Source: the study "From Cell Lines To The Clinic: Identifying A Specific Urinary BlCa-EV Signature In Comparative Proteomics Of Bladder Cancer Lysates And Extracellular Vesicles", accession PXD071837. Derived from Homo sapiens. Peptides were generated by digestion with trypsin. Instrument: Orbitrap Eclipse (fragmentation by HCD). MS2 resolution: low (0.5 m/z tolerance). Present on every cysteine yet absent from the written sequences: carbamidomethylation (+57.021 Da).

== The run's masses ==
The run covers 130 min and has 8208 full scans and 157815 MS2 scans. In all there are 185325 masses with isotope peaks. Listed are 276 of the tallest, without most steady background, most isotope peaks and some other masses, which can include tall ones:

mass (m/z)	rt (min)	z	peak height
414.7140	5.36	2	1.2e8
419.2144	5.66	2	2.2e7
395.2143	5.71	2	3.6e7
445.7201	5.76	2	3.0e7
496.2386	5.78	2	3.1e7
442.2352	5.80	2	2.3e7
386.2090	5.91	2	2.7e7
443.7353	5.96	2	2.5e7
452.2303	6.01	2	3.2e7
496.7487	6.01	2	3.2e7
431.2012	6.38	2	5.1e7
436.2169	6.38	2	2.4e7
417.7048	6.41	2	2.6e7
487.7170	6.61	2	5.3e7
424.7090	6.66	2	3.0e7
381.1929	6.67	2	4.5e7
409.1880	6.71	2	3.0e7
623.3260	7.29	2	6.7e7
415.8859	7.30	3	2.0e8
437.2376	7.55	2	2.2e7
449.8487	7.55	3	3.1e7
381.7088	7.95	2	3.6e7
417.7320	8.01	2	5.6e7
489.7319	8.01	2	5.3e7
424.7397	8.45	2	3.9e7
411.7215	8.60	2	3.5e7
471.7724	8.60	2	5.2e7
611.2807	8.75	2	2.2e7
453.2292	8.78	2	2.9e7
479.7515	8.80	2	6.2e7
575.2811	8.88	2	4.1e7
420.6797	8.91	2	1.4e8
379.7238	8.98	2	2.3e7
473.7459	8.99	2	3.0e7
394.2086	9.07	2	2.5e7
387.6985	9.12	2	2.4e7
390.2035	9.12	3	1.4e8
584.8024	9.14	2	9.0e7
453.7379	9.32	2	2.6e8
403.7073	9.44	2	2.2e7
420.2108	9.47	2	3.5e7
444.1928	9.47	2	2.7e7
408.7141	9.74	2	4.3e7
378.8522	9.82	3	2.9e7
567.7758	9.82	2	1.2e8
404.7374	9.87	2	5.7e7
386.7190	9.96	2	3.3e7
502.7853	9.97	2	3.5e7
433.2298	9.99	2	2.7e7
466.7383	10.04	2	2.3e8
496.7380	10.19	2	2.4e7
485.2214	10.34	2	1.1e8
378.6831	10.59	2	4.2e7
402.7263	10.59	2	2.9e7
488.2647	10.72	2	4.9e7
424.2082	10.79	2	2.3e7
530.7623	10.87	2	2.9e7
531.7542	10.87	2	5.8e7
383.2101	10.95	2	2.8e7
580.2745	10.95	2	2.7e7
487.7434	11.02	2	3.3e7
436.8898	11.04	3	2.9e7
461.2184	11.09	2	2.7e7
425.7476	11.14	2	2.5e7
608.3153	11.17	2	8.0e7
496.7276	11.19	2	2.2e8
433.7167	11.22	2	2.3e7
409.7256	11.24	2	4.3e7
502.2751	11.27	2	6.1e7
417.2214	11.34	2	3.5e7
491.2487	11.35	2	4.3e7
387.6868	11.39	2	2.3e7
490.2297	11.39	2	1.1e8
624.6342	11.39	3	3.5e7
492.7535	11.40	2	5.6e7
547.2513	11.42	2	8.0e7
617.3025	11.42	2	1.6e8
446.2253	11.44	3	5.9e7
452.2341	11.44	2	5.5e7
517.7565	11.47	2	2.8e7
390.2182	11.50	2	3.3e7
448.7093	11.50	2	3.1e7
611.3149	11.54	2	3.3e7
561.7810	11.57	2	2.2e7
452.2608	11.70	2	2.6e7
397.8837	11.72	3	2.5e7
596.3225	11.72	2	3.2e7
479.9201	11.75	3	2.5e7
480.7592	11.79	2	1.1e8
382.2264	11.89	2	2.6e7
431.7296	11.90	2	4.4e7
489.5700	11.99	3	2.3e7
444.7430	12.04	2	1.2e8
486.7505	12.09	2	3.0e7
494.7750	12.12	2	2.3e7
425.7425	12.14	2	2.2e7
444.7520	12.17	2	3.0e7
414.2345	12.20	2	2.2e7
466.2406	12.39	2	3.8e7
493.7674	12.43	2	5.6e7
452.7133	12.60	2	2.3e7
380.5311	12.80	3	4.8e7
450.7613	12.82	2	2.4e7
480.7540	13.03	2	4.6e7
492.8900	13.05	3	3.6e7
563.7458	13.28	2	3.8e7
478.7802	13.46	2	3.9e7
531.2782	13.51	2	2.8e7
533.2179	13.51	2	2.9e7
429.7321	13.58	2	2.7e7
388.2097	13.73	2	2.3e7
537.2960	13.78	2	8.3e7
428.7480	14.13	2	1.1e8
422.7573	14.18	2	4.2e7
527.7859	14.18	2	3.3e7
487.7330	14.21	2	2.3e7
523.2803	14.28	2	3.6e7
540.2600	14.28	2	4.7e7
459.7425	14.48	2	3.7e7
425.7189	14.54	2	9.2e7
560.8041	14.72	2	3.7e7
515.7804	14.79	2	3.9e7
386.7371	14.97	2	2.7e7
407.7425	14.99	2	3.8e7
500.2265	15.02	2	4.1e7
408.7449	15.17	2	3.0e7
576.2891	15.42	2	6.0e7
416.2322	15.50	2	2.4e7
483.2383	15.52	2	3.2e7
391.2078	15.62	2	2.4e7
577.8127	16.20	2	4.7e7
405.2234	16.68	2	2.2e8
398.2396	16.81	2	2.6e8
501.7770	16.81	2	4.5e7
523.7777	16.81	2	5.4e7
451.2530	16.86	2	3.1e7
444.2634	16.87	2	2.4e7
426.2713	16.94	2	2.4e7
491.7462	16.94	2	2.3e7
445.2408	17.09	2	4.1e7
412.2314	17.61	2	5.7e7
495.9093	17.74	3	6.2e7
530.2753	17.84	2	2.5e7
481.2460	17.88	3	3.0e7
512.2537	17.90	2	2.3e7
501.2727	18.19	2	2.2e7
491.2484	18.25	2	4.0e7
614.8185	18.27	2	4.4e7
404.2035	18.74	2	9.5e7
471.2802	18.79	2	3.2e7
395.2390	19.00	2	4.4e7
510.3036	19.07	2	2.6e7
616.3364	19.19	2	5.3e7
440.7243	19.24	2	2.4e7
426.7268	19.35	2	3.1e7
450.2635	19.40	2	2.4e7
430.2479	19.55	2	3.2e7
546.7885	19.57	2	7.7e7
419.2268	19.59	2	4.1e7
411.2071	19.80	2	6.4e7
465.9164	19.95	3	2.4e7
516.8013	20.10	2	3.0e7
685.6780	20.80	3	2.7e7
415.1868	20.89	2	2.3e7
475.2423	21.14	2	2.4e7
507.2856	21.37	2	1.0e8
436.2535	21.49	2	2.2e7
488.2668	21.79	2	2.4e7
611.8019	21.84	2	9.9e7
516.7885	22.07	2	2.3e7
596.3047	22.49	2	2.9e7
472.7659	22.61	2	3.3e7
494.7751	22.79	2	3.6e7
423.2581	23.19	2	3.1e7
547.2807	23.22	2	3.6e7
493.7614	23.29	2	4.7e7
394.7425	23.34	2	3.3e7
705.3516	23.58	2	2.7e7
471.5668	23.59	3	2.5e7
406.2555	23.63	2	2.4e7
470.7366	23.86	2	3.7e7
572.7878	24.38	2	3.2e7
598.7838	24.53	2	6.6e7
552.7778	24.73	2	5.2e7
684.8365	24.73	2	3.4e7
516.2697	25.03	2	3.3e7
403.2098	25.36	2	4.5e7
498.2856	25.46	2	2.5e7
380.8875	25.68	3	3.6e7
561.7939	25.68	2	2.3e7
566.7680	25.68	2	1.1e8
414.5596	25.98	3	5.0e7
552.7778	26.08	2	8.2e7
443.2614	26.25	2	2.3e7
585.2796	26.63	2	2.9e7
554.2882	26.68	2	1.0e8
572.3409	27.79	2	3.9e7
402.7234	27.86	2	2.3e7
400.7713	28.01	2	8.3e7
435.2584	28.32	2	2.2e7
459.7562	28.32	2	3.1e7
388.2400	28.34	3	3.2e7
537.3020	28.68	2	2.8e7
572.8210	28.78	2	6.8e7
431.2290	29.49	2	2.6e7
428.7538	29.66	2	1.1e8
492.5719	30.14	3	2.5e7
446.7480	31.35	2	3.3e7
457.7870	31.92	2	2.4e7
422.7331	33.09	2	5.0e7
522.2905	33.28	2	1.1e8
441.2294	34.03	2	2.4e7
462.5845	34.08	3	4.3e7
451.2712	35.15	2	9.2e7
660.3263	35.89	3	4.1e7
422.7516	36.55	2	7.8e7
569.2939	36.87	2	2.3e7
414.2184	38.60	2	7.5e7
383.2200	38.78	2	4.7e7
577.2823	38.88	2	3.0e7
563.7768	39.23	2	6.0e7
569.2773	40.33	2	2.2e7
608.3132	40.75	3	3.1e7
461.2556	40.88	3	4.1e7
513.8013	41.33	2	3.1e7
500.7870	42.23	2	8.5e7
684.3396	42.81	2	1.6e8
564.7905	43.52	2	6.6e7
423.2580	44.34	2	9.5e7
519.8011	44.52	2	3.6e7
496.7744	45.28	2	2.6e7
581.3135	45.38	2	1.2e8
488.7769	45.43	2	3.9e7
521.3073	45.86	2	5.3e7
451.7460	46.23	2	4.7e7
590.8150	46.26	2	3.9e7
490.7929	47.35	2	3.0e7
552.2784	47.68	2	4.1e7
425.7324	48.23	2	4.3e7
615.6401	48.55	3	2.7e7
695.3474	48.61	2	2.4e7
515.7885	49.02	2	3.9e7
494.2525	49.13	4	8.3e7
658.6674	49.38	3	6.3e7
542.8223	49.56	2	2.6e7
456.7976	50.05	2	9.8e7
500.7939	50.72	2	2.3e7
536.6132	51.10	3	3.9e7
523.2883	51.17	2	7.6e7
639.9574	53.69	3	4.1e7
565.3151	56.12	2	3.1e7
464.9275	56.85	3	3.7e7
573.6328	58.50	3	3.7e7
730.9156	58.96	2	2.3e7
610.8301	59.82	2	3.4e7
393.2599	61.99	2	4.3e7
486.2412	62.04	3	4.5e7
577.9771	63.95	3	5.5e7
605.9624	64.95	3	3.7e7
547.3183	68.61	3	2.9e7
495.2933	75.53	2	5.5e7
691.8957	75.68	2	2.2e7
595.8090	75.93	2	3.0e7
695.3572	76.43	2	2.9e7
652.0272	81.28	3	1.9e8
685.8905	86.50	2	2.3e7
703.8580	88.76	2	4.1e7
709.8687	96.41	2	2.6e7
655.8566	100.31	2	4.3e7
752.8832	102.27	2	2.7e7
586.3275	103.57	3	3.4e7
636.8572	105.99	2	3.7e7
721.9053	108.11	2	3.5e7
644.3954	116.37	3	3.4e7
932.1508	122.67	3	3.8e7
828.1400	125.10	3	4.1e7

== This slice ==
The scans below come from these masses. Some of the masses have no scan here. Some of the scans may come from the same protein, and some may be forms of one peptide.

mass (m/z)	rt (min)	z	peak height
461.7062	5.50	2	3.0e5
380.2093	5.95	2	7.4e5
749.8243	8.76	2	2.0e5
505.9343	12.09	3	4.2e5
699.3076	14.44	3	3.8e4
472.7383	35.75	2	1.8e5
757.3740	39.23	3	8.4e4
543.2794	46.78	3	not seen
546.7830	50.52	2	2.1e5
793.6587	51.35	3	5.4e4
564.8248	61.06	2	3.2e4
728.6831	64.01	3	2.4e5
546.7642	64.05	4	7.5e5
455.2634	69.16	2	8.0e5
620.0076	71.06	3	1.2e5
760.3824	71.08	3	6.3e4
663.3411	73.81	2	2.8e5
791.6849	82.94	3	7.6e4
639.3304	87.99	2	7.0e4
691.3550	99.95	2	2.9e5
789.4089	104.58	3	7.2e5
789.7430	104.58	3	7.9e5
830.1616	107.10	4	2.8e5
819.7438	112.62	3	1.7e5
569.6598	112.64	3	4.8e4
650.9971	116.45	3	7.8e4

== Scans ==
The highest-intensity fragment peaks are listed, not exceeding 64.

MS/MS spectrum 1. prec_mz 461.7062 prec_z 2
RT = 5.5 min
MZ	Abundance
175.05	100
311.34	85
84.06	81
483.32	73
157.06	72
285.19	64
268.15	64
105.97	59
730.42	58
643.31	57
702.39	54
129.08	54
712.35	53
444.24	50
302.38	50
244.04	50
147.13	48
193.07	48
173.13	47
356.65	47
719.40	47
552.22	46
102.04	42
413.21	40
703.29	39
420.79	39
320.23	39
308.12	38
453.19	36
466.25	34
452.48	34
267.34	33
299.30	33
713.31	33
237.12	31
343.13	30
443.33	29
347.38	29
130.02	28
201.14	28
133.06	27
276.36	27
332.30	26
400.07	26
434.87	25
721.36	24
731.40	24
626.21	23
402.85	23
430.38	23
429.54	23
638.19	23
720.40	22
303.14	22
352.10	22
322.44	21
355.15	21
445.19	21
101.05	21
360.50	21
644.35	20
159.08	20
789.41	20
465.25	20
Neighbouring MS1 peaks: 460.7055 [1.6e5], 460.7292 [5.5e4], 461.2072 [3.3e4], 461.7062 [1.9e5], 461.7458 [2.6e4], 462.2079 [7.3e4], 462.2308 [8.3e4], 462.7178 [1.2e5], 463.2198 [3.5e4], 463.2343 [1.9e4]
What it could be: {"QRPTCSSS": "secure, 99%"}
Source protein: Seipin (BSCL2, Q96G97)
Peak labels: 101.05 a1, 105.97 y1, 193.07 y2, 268.15 b2-NH3, 285.19 b2, 452.48 precursor-H2O²⁺, 465.25 b4-H2O, 483.32 b4, 626.21 b5-NH3, 638.19 y6, 643.31 b5, 644.35 b5 13C, 712.35 b6-H2O, 730.42 b6, 731.40 b6 13C, 789.41 a7

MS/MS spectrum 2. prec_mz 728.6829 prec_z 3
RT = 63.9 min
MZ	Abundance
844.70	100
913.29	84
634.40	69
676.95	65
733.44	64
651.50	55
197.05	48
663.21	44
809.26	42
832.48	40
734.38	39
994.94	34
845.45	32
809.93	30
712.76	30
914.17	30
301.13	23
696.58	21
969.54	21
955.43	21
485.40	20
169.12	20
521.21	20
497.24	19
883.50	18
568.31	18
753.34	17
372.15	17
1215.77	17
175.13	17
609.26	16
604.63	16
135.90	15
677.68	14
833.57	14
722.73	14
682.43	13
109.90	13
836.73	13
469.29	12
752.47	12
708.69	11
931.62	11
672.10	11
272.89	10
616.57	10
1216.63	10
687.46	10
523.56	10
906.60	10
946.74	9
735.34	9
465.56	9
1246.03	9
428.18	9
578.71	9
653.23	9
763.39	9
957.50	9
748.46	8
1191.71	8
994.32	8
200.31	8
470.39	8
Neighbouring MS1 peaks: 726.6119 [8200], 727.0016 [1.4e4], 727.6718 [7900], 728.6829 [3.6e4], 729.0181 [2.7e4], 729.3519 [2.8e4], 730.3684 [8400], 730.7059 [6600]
What it could be: {"PVYHALSDCGDHVVIMNTR": "secure, 99%"}
Source protein: Large ribosomal subunit protein uL13m (MRPL13, Q9BYD1)
Peak labels: 169.12 a2, 175.13 y1, 197.05 b2, 372.15 y3-H2O, 469.29 a4, 485.40 y8²⁺, 497.24 b4, 521.21 y4, 568.31 b5, 609.26 y16³⁺, 634.40 y5, 651.50 y11²⁺, 676.95 b12²⁺, 696.58 y18³⁺, 708.69 y12²⁺, 722.73 precursor-H2O³⁺, 733.44 y6, 734.38 y6 13C, 752.47 y13²⁺, 809.26 y14²⁺, 832.48 y7, 833.57 y7 13C, 844.70 y15²⁺, 883.50 b8, 913.29 y16²⁺, 955.43 b17²⁺, 969.54 y8, 994.94 y17²⁺

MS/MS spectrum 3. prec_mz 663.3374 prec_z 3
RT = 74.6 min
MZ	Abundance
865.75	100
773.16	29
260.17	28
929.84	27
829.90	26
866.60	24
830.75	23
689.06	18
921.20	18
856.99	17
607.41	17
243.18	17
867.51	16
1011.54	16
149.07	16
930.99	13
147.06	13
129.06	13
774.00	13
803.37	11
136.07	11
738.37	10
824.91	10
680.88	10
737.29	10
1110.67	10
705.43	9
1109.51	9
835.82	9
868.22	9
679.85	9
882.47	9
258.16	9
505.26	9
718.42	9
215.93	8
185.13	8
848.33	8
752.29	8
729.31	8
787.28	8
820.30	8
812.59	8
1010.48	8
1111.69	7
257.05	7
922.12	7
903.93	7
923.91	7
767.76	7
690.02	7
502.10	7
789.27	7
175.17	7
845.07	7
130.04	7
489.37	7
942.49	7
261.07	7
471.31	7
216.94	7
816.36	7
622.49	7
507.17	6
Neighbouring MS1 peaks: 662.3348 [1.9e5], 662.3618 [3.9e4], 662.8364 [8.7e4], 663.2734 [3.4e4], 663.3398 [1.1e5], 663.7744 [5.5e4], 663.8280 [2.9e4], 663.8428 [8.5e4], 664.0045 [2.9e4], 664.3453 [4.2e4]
What it could be: no peptide assigned

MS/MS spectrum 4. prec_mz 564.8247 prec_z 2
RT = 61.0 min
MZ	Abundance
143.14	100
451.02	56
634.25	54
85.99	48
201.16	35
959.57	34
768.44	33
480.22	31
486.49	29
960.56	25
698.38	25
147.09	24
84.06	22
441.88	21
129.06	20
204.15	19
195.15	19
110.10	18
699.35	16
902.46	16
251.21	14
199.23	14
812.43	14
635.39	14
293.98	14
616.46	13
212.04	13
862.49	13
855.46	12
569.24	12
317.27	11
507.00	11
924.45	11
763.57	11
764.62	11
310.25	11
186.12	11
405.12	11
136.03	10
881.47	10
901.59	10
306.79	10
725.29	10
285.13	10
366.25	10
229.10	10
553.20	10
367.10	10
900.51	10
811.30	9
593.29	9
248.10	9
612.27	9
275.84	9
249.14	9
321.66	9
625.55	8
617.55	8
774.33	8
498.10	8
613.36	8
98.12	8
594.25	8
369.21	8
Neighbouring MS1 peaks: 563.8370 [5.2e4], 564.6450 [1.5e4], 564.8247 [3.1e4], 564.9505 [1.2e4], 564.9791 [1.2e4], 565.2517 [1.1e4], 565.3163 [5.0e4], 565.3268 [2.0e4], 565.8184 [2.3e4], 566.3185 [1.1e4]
What it could be: {"VEHFVSILGK": "secure, 99%"}
Source protein: Volume-regulated anion channel subunit LRRC8D (LRRC8D, Q7L1W4)
Peak labels: 85.99 immonium L/I, 110.10 immonium H, 129.06 y1-H2O, 147.09 y1, 186.12 y2-H2O, 201.16 a2, 204.15 y2, 229.10 b2, 317.27 y3, 366.25 b3, 451.02 y8²⁺, 612.27 b5, 616.46 y6, 763.57 y7, 812.43 b7, 900.51 y8

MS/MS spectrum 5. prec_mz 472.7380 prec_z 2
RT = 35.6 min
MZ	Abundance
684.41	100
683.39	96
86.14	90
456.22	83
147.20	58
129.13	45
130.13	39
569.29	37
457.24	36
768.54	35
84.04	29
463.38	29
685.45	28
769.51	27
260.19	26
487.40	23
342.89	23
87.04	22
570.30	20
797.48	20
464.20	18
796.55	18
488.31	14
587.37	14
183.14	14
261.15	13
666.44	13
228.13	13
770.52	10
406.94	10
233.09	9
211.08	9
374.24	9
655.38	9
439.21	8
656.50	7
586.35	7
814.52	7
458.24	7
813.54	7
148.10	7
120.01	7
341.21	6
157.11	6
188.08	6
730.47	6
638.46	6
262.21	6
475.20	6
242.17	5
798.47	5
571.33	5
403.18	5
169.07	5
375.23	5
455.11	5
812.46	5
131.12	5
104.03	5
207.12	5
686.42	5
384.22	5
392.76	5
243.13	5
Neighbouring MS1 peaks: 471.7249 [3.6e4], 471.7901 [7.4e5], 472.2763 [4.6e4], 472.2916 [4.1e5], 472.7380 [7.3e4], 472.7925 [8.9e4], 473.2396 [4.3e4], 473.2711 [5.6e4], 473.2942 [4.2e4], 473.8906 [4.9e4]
What it could be: {"SATTPEPNK": "probable, 90%"}
Source protein: Gamma-aminobutyric acid receptor subunit alpha-2 (GABRA2, P47869)
Peak labels: 129.13 y1-H2O, 147.20 y1, 242.17 b3-H2O, 260.19 b3, 341.21 y3-NH3, 487.40 y4, 569.29 b6-H2O, 587.37 b6, 666.44 b7-H2O, 684.41 b7, 685.45 y6, 686.42 y6 13C, 798.47 b8

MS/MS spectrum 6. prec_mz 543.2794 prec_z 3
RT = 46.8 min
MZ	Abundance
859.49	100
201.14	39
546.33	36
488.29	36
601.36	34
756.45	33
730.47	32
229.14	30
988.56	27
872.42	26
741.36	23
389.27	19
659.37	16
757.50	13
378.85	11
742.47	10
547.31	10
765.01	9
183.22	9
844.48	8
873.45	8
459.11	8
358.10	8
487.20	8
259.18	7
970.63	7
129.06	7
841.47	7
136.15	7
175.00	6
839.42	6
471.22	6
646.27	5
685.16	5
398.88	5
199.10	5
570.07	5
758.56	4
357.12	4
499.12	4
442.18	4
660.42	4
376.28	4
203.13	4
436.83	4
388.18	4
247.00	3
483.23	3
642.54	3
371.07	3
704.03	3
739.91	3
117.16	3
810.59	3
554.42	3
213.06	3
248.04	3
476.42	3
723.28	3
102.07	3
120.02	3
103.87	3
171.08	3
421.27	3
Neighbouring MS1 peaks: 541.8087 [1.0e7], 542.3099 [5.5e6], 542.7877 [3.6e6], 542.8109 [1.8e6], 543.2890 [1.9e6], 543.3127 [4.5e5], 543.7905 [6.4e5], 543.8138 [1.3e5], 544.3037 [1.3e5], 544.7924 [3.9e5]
What it could be: {"TQRPEEMPISNLGR": "secure, 99%"}
Source protein: Hydroxycarboxylic acid receptor 1 (HCAR1, Q9BXC0)
Peak labels: 213.06 b2-NH3, 378.85 y7²⁺, 436.83 b7²⁺, 459.11 y4, 483.23 b4, 546.33 y5, 547.31 y5 13C, 659.37 y6, 660.42 y6 13C, 741.36 b6, 742.47 b6 13C, 756.45 y7, 757.50 y7 13C, 872.42 b7, 873.45 b7 13C

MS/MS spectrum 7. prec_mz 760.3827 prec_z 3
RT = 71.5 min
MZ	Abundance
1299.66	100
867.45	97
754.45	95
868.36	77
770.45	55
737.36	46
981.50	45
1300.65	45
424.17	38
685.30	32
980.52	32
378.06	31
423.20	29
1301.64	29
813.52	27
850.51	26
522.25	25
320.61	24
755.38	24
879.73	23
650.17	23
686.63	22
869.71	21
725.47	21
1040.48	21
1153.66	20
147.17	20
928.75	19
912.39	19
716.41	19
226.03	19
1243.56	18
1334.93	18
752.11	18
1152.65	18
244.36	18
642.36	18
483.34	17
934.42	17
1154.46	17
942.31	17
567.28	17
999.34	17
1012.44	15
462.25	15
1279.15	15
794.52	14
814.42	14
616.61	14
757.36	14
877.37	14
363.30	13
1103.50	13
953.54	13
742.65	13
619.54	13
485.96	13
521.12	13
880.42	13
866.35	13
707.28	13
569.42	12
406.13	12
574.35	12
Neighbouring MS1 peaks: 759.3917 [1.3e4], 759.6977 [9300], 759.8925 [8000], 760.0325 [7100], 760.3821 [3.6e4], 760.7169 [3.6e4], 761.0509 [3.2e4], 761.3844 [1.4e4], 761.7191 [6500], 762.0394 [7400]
What it could be: {"NPQREEIIGN[+0.9840]GEQQYVYLK": "probable, 90%"}
Source protein: Endoribonuclease LACTB2 (LACTB2, Q53H82)
Peak labels: 147.17 y1, 378.06 b6²⁺, 423.20 y3, 522.25 y4, 685.30 y5, 707.28 y12²⁺, 737.36 b6-NH3, 813.52 y6, 814.42 y6 13C, 850.51 b7-NH3, 867.45 b7, 879.73 b15²⁺, 980.52 b8, 1152.65 b10, 1299.66 y11, 1300.65 y11 13C

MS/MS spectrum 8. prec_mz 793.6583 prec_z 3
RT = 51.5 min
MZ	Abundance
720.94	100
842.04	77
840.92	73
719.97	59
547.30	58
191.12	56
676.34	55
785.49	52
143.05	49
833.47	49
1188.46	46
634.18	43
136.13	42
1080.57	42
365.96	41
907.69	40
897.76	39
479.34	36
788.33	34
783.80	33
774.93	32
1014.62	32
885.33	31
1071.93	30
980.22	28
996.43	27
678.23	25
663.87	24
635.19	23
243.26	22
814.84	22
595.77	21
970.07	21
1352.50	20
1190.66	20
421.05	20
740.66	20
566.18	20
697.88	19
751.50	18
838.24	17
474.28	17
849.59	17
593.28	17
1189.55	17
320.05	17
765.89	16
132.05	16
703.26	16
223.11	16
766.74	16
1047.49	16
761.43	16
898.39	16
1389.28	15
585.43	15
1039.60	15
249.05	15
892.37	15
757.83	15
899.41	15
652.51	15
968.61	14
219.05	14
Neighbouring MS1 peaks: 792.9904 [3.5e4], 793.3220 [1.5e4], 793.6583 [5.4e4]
What it could be: none found

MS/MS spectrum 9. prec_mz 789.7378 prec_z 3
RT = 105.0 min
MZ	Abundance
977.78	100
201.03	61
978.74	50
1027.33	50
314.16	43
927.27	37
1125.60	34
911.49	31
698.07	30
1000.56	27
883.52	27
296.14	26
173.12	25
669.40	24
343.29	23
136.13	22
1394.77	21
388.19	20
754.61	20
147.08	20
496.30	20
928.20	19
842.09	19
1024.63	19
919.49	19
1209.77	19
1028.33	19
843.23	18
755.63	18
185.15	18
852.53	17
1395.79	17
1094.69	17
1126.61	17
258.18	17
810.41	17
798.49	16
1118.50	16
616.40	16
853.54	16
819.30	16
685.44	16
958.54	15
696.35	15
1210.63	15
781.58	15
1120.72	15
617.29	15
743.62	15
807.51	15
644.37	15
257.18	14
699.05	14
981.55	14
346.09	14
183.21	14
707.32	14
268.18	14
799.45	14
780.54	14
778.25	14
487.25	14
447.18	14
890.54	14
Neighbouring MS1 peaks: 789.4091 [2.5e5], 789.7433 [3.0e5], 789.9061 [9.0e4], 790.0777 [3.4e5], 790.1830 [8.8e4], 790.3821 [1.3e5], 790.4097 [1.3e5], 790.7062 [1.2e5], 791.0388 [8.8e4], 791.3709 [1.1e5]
What it could be: {"EAIVTSEELGQ[+0.9840]DLEHVEVLQK": "uncertain, 55%", "EAIVTSEELGQDLEHVEVLQK picked at isotope +1": "outside chance, 15%"}
Source protein: Spectrin alpha chain, non-erythrocytic 1 (SPTAN1, Q13813), if the peptide is right
Peak labels (best match): 147.08 y1, 173.12 a2, 201.03 b2, 257.18 y2-H2O, 296.14 b3-H2O, 314.16 b3, 388.19 y3, 447.18 y11³⁺, 487.25 y4, 496.30 b5-H2O, 616.40 y5, 698.07 y12²⁺, 810.41 y14-H2O²⁺, 819.30 y14²⁺, 852.53 y7, 927.27 y16²⁺, 977.78 y17²⁺, 981.55 y8, 1027.33 y18²⁺, 1094.69 y9

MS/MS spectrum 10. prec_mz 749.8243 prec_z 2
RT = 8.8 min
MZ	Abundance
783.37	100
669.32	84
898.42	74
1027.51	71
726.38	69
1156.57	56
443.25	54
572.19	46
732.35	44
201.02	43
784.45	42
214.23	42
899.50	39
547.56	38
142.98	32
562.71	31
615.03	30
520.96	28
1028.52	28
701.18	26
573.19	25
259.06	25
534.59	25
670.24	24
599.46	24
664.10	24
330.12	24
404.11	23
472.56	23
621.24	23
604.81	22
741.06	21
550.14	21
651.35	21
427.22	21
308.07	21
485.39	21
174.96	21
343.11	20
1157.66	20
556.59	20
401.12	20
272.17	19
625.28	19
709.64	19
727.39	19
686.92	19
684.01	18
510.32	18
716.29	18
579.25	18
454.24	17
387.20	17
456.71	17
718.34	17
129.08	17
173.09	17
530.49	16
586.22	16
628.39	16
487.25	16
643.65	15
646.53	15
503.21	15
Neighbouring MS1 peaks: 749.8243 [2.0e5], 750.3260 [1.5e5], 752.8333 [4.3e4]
What it could be: {"AAAEEEDGGPEGPNR": "secure, 99%"}
Source protein: E3 ubiquitin-protein ligase RNF5 (RNF5, Q99942)
Peak labels: 142.98 b2, 214.23 b3, 272.17 y2-NH3, 343.11 b4, 443.25 y4, 454.24 b5-H2O, 572.19 y5, 651.35 y6-H2O, 669.32 y6, 670.24 y6 13C, 716.29 b7, 726.38 y7, 727.39 y7 13C, 741.06 precursor-H2O²⁺, 783.37 y8, 784.45 y8 13C, 898.42 y9, 899.50 y9 13C, 1027.51 y10, 1028.52 y10 13C, 1156.57 y11, 1157.66 y11 13C

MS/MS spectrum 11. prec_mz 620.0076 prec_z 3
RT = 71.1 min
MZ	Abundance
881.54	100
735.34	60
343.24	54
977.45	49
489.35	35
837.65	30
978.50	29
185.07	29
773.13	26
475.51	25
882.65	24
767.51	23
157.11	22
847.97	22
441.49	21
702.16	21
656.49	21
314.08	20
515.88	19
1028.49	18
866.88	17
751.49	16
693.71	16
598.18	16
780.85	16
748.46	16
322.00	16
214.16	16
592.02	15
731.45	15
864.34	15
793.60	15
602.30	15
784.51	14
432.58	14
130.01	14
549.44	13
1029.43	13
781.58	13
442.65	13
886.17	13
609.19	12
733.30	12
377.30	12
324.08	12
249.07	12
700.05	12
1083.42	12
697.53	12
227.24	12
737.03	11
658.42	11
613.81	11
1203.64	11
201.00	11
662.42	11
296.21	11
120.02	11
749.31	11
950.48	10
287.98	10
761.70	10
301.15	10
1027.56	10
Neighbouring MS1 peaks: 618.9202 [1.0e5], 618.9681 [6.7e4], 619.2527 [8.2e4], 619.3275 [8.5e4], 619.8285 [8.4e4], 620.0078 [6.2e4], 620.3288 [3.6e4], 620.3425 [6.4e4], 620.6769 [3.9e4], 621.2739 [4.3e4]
What it could be: {"PSEPRPSPEPQISIPVK": "probable, 90%"}
Peak labels: 157.11 a2, 185.07 b2, 314.08 b3, 343.24 y3, 441.49 y8²⁺, 489.35 b9²⁺, 656.49 y6, 658.42 b12²⁺, 702.16 b13²⁺, 751.49 b7, 773.13 y14²⁺, 784.51 y7, 837.65 y15²⁺, 881.54 y8, 882.65 y8 13C, 977.45 b9, 978.50 b9 13C

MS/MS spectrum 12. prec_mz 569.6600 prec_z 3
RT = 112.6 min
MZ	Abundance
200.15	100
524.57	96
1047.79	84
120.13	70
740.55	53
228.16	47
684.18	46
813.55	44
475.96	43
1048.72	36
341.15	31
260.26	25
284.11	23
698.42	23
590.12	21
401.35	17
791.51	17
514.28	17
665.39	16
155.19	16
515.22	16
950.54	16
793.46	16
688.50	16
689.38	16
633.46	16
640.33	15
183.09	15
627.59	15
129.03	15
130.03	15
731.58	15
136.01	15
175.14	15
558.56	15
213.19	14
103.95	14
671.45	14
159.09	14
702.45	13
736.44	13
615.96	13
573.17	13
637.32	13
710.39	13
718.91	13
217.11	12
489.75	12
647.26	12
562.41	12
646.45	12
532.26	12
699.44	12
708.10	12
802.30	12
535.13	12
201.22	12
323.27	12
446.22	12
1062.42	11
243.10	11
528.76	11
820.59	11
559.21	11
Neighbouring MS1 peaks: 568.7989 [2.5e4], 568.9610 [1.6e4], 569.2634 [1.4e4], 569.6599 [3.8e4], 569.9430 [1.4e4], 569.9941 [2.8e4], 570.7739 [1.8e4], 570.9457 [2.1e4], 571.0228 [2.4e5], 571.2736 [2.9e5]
What it could be: {"NLLTSMPHDAIILLR": "secure, 99%"}
Source protein: Protein O-mannosyl-transferase TMEM260 (TMEM260, Q9NX78)
Peak labels: 103.95 immonium M, 175.14 y1, 200.15 a2, 228.16 b2, 323.27 b3-H2O, 341.15 b3, 401.35 y3, 475.96 y8²⁺, 514.28 y4, 524.57 y9²⁺, 590.12 y10²⁺, 627.59 y5, 633.46 y11²⁺, 684.18 y12²⁺, 698.42 y6, 699.44 y6 13C, 710.39 b13²⁺, 740.55 y13²⁺, 813.55 y7, 950.54 y8, 1047.79 y9, 1048.72 y9 13C

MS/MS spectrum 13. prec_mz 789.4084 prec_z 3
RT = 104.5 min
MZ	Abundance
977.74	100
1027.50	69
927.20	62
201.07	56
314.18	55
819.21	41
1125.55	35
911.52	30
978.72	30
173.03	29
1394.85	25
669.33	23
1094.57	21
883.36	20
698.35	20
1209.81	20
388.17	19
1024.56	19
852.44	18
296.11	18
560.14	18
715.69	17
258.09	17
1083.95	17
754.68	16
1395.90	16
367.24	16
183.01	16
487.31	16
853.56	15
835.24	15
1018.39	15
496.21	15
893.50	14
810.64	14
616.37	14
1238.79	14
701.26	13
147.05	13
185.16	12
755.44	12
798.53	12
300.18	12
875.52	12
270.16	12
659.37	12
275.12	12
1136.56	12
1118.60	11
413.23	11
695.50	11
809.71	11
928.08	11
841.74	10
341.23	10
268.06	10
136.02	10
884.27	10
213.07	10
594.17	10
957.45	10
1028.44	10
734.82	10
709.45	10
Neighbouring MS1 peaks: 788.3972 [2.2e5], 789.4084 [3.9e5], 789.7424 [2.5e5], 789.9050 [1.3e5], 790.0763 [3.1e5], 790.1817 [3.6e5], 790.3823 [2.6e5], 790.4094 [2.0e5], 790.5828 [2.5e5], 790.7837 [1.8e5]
What it could be: {"EAIVTSEELGQDLEHVEVLQK": "secure, 99%"}
Source protein: Spectrin alpha chain, non-erythrocytic 1 (SPTAN1, Q13813)
Peak labels: 147.05 y1, 173.03 a2, 183.01 b2-H2O, 201.07 b2, 275.12 y2, 296.11 b3-H2O, 314.18 b3, 388.17 y3, 413.23 b4, 487.31 y4, 496.21 b5-H2O, 616.37 y5, 669.33 y11²⁺, 698.35 y12²⁺ or y6-NH3, 754.68 y13²⁺, 819.21 y14²⁺, 852.44 y7, 883.36 y15²⁺, 927.20 y16²⁺, 977.74 y17²⁺, 1027.50 y18²⁺, 1083.95 y19²⁺, 1094.57 y9, 1209.81 y10, 1394.85 y12, 1395.90 y12 13C

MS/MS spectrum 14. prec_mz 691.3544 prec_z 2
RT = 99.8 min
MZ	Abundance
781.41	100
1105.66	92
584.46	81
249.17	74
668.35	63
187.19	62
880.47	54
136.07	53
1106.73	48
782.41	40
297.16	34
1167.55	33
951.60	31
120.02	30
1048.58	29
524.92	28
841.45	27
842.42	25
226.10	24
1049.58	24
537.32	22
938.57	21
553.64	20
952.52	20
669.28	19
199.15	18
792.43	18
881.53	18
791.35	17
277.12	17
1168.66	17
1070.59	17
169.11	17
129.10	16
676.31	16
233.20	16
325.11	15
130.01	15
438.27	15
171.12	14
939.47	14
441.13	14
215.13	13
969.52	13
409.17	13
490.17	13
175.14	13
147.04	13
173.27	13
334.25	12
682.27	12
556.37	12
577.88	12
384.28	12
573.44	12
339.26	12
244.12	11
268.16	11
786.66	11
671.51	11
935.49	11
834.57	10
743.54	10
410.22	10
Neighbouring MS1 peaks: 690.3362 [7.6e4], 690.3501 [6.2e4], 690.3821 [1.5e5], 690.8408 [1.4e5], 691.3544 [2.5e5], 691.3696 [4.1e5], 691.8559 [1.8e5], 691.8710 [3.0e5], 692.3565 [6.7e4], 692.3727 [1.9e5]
What it could be: {"TLPTQGIDDFFK": "secure, 99%"}
Source protein: Cytochrome P450 4F12 (CYP4F12, Q9HCS2)
Peak labels: 120.02 immonium F, 129.10 y1-H2O, 147.04 y1, 187.19 a2, 215.13 b2, 277.12 y2-NH3, 441.13 y3, 556.37 y4, 584.46 y10²⁺, 671.51 y5, 682.27 precursor-H2O²⁺, 841.45 y7, 969.52 y8, 1070.59 y9, 1167.55 y10, 1168.66 y10 13C

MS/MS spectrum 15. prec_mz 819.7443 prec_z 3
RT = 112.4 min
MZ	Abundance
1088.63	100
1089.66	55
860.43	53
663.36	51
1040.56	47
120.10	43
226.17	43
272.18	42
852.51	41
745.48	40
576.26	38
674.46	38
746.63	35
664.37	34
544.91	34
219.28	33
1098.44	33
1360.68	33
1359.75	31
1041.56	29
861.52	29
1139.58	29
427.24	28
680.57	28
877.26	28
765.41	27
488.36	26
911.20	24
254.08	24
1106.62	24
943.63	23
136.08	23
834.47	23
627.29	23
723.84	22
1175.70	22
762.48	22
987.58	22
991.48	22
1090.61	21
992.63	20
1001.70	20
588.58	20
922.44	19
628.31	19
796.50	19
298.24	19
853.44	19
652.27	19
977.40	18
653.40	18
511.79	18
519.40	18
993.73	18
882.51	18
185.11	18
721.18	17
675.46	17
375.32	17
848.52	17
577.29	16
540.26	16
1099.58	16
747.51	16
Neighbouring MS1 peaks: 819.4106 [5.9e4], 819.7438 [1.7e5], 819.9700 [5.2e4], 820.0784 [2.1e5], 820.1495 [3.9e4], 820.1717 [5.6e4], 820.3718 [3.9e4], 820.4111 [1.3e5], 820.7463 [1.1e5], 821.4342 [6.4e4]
What it could be: {"FVPQPAEELSPSSPMDAWILSR": "secure, 99%"}
Source protein: Valine--tRNA ligase, mitochondrial (VARS2, Q5ST30)
Peak labels: 120.10 immonium F, 219.28 a2, 375.32 y3, 488.36 y4, 544.91 y9²⁺, 588.58 y10²⁺, 674.46 y5, 675.46 y5 13C, 680.57 y12²⁺, 723.84 y13²⁺, 745.48 y6, 860.43 y7, 861.52 y7 13C, 991.48 y8, 1088.63 y9, 1089.66 y9 13C, 1098.44 b20²⁺, 1175.70 y10, 1359.75 y12, 1360.68 y12 13C

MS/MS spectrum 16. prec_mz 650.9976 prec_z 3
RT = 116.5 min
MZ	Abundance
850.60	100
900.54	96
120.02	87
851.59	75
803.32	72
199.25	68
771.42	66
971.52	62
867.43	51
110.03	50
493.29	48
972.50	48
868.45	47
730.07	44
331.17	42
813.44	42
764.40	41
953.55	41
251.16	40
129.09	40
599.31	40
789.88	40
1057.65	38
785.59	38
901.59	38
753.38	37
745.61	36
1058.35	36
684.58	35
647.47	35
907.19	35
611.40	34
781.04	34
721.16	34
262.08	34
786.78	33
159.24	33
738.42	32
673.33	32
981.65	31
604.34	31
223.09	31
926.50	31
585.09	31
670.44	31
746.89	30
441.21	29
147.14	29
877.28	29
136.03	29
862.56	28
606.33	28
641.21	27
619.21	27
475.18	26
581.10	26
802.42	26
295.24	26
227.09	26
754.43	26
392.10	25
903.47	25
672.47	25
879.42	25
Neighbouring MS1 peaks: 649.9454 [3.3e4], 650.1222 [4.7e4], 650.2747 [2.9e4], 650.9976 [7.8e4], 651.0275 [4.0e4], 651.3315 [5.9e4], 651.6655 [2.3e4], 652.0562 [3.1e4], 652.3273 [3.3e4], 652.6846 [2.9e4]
What it could be: {"TPFFIFNLAETAHMPSK": "secure, 99%"}
Source protein: Protein O-mannosyl-transferase TMEM260 (TMEM260, Q9NX78)
Peak labels: 110.03 immonium H, 120.02 immonium F, 147.14 y1, 331.17 y3, 475.18 b4-H2O, 493.29 b4, 599.31 y5, 606.33 b5, 641.21 b11²⁺, 670.44 y6, 673.33 y12²⁺, 730.07 y13²⁺, 745.61 b13²⁺, 753.38 b6, 771.42 y7, 803.32 y14²⁺, 867.43 b7, 877.28 y15²⁺, 900.54 y8, 901.59 y8 13C, 971.52 y9, 972.50 y9 13C

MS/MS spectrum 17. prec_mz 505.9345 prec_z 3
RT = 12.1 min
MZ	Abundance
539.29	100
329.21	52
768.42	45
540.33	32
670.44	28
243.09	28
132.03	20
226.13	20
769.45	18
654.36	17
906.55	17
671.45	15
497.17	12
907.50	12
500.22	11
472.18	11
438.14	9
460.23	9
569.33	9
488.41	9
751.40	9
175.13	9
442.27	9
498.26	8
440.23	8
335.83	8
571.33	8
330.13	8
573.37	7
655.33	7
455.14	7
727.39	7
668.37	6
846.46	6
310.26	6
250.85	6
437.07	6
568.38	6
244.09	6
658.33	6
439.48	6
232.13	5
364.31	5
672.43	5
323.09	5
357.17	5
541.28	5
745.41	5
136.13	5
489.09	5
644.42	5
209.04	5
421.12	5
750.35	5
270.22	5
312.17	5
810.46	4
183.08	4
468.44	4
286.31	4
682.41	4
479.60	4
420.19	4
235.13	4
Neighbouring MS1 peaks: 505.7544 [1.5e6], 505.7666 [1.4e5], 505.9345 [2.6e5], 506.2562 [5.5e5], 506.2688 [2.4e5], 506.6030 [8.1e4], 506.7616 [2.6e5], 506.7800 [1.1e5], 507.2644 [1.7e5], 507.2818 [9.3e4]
What it could be: {"RSGAQASSTPLSPTR": "secure, 99%"}
Source protein: Prelamin-A/C (LMNA, P02545)
Peak labels: 175.13 y1, 226.13 b2-H2O, 329.21 b7²⁺, 442.27 y4-H2O, 460.23 y4, 472.18 b10²⁺ or a5, 571.33 b6, 573.37 y5, 658.33 b7, 670.44 y6, 727.39 b8-H2O, 745.41 b8, 846.46 b9

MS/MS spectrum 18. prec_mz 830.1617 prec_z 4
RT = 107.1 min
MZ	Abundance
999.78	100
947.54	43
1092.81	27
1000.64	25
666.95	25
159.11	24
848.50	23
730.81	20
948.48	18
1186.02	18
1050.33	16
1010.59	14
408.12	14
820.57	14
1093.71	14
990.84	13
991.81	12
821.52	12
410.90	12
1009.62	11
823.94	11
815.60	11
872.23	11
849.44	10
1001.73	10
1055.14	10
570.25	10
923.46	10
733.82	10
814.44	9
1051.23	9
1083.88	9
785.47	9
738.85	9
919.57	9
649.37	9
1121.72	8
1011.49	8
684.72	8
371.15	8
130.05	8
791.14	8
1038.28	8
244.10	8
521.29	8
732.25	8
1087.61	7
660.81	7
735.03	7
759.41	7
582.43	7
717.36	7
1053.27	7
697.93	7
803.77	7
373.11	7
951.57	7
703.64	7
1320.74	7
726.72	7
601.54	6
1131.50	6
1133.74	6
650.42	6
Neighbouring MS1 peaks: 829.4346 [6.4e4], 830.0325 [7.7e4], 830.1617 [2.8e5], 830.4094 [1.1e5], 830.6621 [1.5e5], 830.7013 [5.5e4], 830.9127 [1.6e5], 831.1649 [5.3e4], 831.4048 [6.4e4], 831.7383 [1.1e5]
What it could be: {"QDFSLSVALDGGSM[+15.9949]LVTYPYDKPVQTVENK": "uncertain, 60%"}
Source protein: Carboxypeptidase D (CPD, O75976), if the peptide is right
Peak labels: 130.05 y1-NH3, 660.81 y11²⁺, 759.41 b7-H2O, 791.14 y13²⁺, 848.50 b8, 849.44 b8 13C, 947.54 y16²⁺, 999.78 b19²⁺, 1121.72 y20²⁺, 1133.74 b11

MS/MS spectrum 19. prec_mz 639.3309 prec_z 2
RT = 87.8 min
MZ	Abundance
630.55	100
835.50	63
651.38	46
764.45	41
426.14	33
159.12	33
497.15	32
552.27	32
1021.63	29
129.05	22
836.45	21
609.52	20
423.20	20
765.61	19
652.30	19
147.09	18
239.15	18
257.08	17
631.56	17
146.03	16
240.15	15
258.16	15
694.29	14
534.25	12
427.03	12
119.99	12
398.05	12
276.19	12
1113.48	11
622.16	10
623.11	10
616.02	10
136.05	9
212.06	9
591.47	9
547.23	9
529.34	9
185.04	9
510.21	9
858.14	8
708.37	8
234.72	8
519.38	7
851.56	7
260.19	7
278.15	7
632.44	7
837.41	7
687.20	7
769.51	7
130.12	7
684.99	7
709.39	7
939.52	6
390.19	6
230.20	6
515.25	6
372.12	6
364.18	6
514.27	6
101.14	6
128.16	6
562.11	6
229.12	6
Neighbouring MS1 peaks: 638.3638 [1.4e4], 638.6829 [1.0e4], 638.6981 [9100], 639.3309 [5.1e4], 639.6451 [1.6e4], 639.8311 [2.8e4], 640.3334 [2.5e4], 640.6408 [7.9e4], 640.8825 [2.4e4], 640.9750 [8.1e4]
What it could be: {"QQWALVEFEK": "secure, 99%"}
Source protein: Selenocysteine-specific elongation factor (EEFSEC, P57772)
Peak labels: 101.14 a1, 119.99 immonium F, 129.05 y1-H2O, 147.09 y1, 159.12 immonium W, 229.12 a2, 239.15 b2-H2O, 257.08 b2, 276.19 y2, 423.20 y3, 426.14 b3-NH3, 427.03 b3-NH3 13C, 497.15 b4-NH3, 514.27 b4, 534.25 y4-H2O, 552.27 y4, 630.55 precursor-H2O²⁺, 651.38 y5, 652.30 y5 13C, 708.37 b6-H2O, 764.45 y6, 765.61 y6 13C, 835.50 y7, 836.45 y7 13C, 1021.63 y8, 1113.48 b9-H2O

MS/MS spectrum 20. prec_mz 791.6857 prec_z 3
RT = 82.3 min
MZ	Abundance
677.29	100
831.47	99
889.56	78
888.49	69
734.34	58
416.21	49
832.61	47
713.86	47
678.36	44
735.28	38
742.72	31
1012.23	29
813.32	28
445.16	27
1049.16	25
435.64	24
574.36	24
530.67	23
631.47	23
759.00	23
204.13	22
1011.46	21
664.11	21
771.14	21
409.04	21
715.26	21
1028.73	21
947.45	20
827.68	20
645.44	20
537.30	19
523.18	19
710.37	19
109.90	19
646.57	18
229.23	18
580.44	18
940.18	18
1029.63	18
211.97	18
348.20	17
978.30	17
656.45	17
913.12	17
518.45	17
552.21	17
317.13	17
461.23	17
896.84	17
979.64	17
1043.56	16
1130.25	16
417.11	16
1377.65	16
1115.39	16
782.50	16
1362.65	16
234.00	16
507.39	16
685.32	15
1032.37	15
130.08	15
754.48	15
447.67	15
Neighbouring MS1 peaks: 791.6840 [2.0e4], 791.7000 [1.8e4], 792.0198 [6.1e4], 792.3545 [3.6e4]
What it could be: {"GGN[+0.9840]FGFGDSRGGGGNFGPGPGSNFR": "outside chance, 35%", "GGNFGFGDSR[+0.9840]GGGGNFGPGPGSNFR": "outside chance, 10%", "GGNFGFGDSRGGGGN[+0.9840]FGPGPGSNFR": "outside chance, 10%"}
Source protein: Heterogeneous nuclear ribonucleoproteins A2/B1 (HNRNPA2B1, P22626), if the peptide is right
Peak labels (best match): 416.21 b5-H2O or y8²⁺, 518.45 y10²⁺ or b11-H2O²⁺, 523.18 y4, 580.44 y5, 677.29 y6, 678.36 y6 13C, 734.34 y7, 813.32 y8-H2O, 831.47 y8, 832.61 y8 13C, 888.49 y9, 896.84 y19²⁺, 1130.25 y23²⁺, 1377.65 y15

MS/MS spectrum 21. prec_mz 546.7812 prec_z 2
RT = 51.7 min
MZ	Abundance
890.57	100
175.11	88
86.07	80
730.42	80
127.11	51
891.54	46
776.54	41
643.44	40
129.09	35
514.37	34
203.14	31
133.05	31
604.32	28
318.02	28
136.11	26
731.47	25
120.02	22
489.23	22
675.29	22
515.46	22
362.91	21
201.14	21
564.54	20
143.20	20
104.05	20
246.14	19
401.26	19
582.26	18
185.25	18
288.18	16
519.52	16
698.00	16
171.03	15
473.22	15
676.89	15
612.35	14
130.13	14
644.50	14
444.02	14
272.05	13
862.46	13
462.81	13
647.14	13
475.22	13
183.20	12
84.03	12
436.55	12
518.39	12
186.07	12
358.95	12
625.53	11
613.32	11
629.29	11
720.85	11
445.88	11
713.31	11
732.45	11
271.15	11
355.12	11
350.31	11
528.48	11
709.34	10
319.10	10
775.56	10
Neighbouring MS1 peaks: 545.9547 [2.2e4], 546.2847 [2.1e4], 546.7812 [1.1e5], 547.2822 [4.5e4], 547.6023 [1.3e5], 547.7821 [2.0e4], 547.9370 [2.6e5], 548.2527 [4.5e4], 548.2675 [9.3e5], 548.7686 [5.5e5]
What it could be: {"AMCSEIILR": "secure, 99%"}
Source protein: GPI alpha-1,4-mannosyltransferase I, stabilizing subunit (PIGX, Q8TBF5)
Peak labels: 86.07 immonium L/I, 104.05 immonium M, 175.11 y1 or a2, 203.14 b2, 271.15 y2-NH3, 288.18 y2, 401.26 y3, 445.88 y7²⁺, 514.37 y4, 643.44 y5, 644.50 y5 13C, 730.42 y6, 731.47 y6 13C, 890.57 y7, 891.54 y7 13C

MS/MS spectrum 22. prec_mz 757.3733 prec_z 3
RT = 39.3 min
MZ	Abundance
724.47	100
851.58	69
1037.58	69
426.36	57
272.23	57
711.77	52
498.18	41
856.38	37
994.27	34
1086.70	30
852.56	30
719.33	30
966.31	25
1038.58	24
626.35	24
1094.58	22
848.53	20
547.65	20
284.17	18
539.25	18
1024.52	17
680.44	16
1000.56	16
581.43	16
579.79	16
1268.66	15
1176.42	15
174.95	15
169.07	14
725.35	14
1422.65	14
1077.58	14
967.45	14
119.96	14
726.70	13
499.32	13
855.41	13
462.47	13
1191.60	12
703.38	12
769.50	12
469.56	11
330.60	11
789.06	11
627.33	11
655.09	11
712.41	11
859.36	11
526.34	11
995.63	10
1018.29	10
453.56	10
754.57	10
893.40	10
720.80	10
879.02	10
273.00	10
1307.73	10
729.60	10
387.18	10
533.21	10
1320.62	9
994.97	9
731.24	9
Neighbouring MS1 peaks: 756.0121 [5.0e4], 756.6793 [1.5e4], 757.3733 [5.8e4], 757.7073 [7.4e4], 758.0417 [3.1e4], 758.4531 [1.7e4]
What it could be: {"VPSGGYSSIN[+0.9840]NVQDPQKPEPR": "uncertain, 55%", "VPSGGYSSINN[+0.9840]VQDPQKPEPR": "uncertain, 40%"}
Source protein: Endoplasmic reticulum mannosyl-oligosaccharide 1,2-alpha-mannosidase (MAN1B1, Q9UKM7)
Peak labels (best match): 169.07 a2, 174.95 y1, 272.23 y2, 284.17 b3, 426.36 y7²⁺, 498.18 y4, 499.32 y4 13C, 539.25 b11²⁺, 579.79 b12-H2O²⁺, 626.35 y5, 627.33 y5 13C, 711.77 y12²⁺, 724.47 y20³⁺, 754.57 y6, 848.53 b9, 851.58 y7, 852.56 y7 13C, 855.41 y15²⁺, 966.31 y8, 967.45 y8 13C, 994.27 y18²⁺, 1037.58 y19²⁺, 1077.58 b11 or y9-NH3, 1094.58 y9, 1176.42 b12, 1307.73 y11, 1422.65 y12

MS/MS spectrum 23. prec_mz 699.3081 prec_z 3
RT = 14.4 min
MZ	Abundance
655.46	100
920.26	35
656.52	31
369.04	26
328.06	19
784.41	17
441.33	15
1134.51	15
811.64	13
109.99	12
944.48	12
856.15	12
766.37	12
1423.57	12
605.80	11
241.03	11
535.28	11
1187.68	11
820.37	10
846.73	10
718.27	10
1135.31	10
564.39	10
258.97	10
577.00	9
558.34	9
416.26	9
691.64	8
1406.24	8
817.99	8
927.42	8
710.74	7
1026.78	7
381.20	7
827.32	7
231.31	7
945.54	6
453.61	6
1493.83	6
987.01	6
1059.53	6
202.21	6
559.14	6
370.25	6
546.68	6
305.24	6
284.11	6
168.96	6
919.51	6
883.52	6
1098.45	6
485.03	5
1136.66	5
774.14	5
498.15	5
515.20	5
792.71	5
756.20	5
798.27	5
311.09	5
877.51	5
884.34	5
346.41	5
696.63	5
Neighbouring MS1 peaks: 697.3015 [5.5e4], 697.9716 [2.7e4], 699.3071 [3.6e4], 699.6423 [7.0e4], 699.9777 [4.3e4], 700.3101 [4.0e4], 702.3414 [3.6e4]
What it could be: {"EEAGAGEQHQDCEPAAAAVR": "secure, 99%"}
Source protein: Ubinuclein-1 (UBN1, Q9NPG3)
Peak labels: 109.99 immonium H, 241.03 b2-H2O, 258.97 b2, 328.06 y7²⁺ or y3-NH3, 369.04 b4-H2O, 416.26 y4, 485.03 y13³⁺, 515.20 b6, 558.34 y6, 577.00 b11²⁺, 655.46 y7, 656.52 y7 13C, 718.27 y13-H2O²⁺ or y13-NH3²⁺, 766.37 y8-H2O, 784.41 y8, 846.73 y16-H2O²⁺ or y16-NH3²⁺, 919.51 y18²⁺, 927.42 y9-NH3, 944.48 y9, 945.54 y9 13C, 1059.53 y10, 1134.51 b11-H2O, 1135.31 b11-H2O 13C, 1187.68 y11, 1423.57 b13-H2O

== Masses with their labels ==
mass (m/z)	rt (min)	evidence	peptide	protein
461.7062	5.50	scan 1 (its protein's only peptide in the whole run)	QRPTCSSS	BSCL2 (rests on one peptide)
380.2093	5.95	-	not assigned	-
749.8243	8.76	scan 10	AAAEEEDGGPEGPNR	RNF5
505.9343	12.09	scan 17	RSGAQASSTPLSPTR	LMNA
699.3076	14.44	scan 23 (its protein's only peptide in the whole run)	EEAGAGEQHQDCEPAAAAVR	UBN1 (rests on one peptide)
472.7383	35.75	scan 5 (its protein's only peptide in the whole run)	SATTPEPNK	GABRA2 (rests on one peptide)
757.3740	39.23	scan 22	VPSGGYSSIN[+0.9840]NVQDPQKPEPR (site uncertain)	MAN1B1
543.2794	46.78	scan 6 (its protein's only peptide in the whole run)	TQRPEEMPISNLGR	HCAR1 (rests on one peptide)
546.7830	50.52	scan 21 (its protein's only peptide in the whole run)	AMCSEIILR	PIGX (rests on one peptide)
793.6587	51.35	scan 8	not assigned	-
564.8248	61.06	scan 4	VEHFVSILGK	LRRC8D
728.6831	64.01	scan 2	PVYHALSDCGDHVVIMNTR	MRPL13
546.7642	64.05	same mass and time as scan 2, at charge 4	PVYHALSDCGDHVVIMNTR	MRPL13
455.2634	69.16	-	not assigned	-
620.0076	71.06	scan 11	PSEPRPSPEPQISIPVK	-
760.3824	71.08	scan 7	NPQREEIIGN[+0.9840]GEQQYVYLK	LACTB2
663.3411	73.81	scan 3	not assigned	-
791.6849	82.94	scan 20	GGN[+0.9840]FGFGDSRGGGGNFGPGPGSNFR (only a guess)	HNRNPA2B1, if the peptide is right
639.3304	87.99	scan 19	QQWALVEFEK	EEFSEC
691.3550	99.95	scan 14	TLPTQGIDDFFK	CYP4F12
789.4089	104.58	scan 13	EAIVTSEELGQDLEHVEVLQK	SPTAN1
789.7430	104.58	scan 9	EAIVTSEELGQ[+0.9840]DLEHVEVLQK (uncertain)	SPTAN1, if the peptide is right
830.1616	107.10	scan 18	QDFSLSVALDGGSM[+15.9949]LVTYPYDKPVQTVENK (uncertain)	CPD, if the peptide is right
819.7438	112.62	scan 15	FVPQPAEELSPSSPMDAWILSR	VARS2
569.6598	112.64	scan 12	NLLTSMPHDAIILLR	TMEM260
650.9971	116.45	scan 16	TPFFIFNLAETAHMPSK	TMEM260

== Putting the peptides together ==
- Scans 12 and 16: 2 peptides of Protein O-mannosyl-transferase TMEM260 (TMEM260, Q9NX78). These scans cover residues 425-439 and 596-612 of its 707 residues.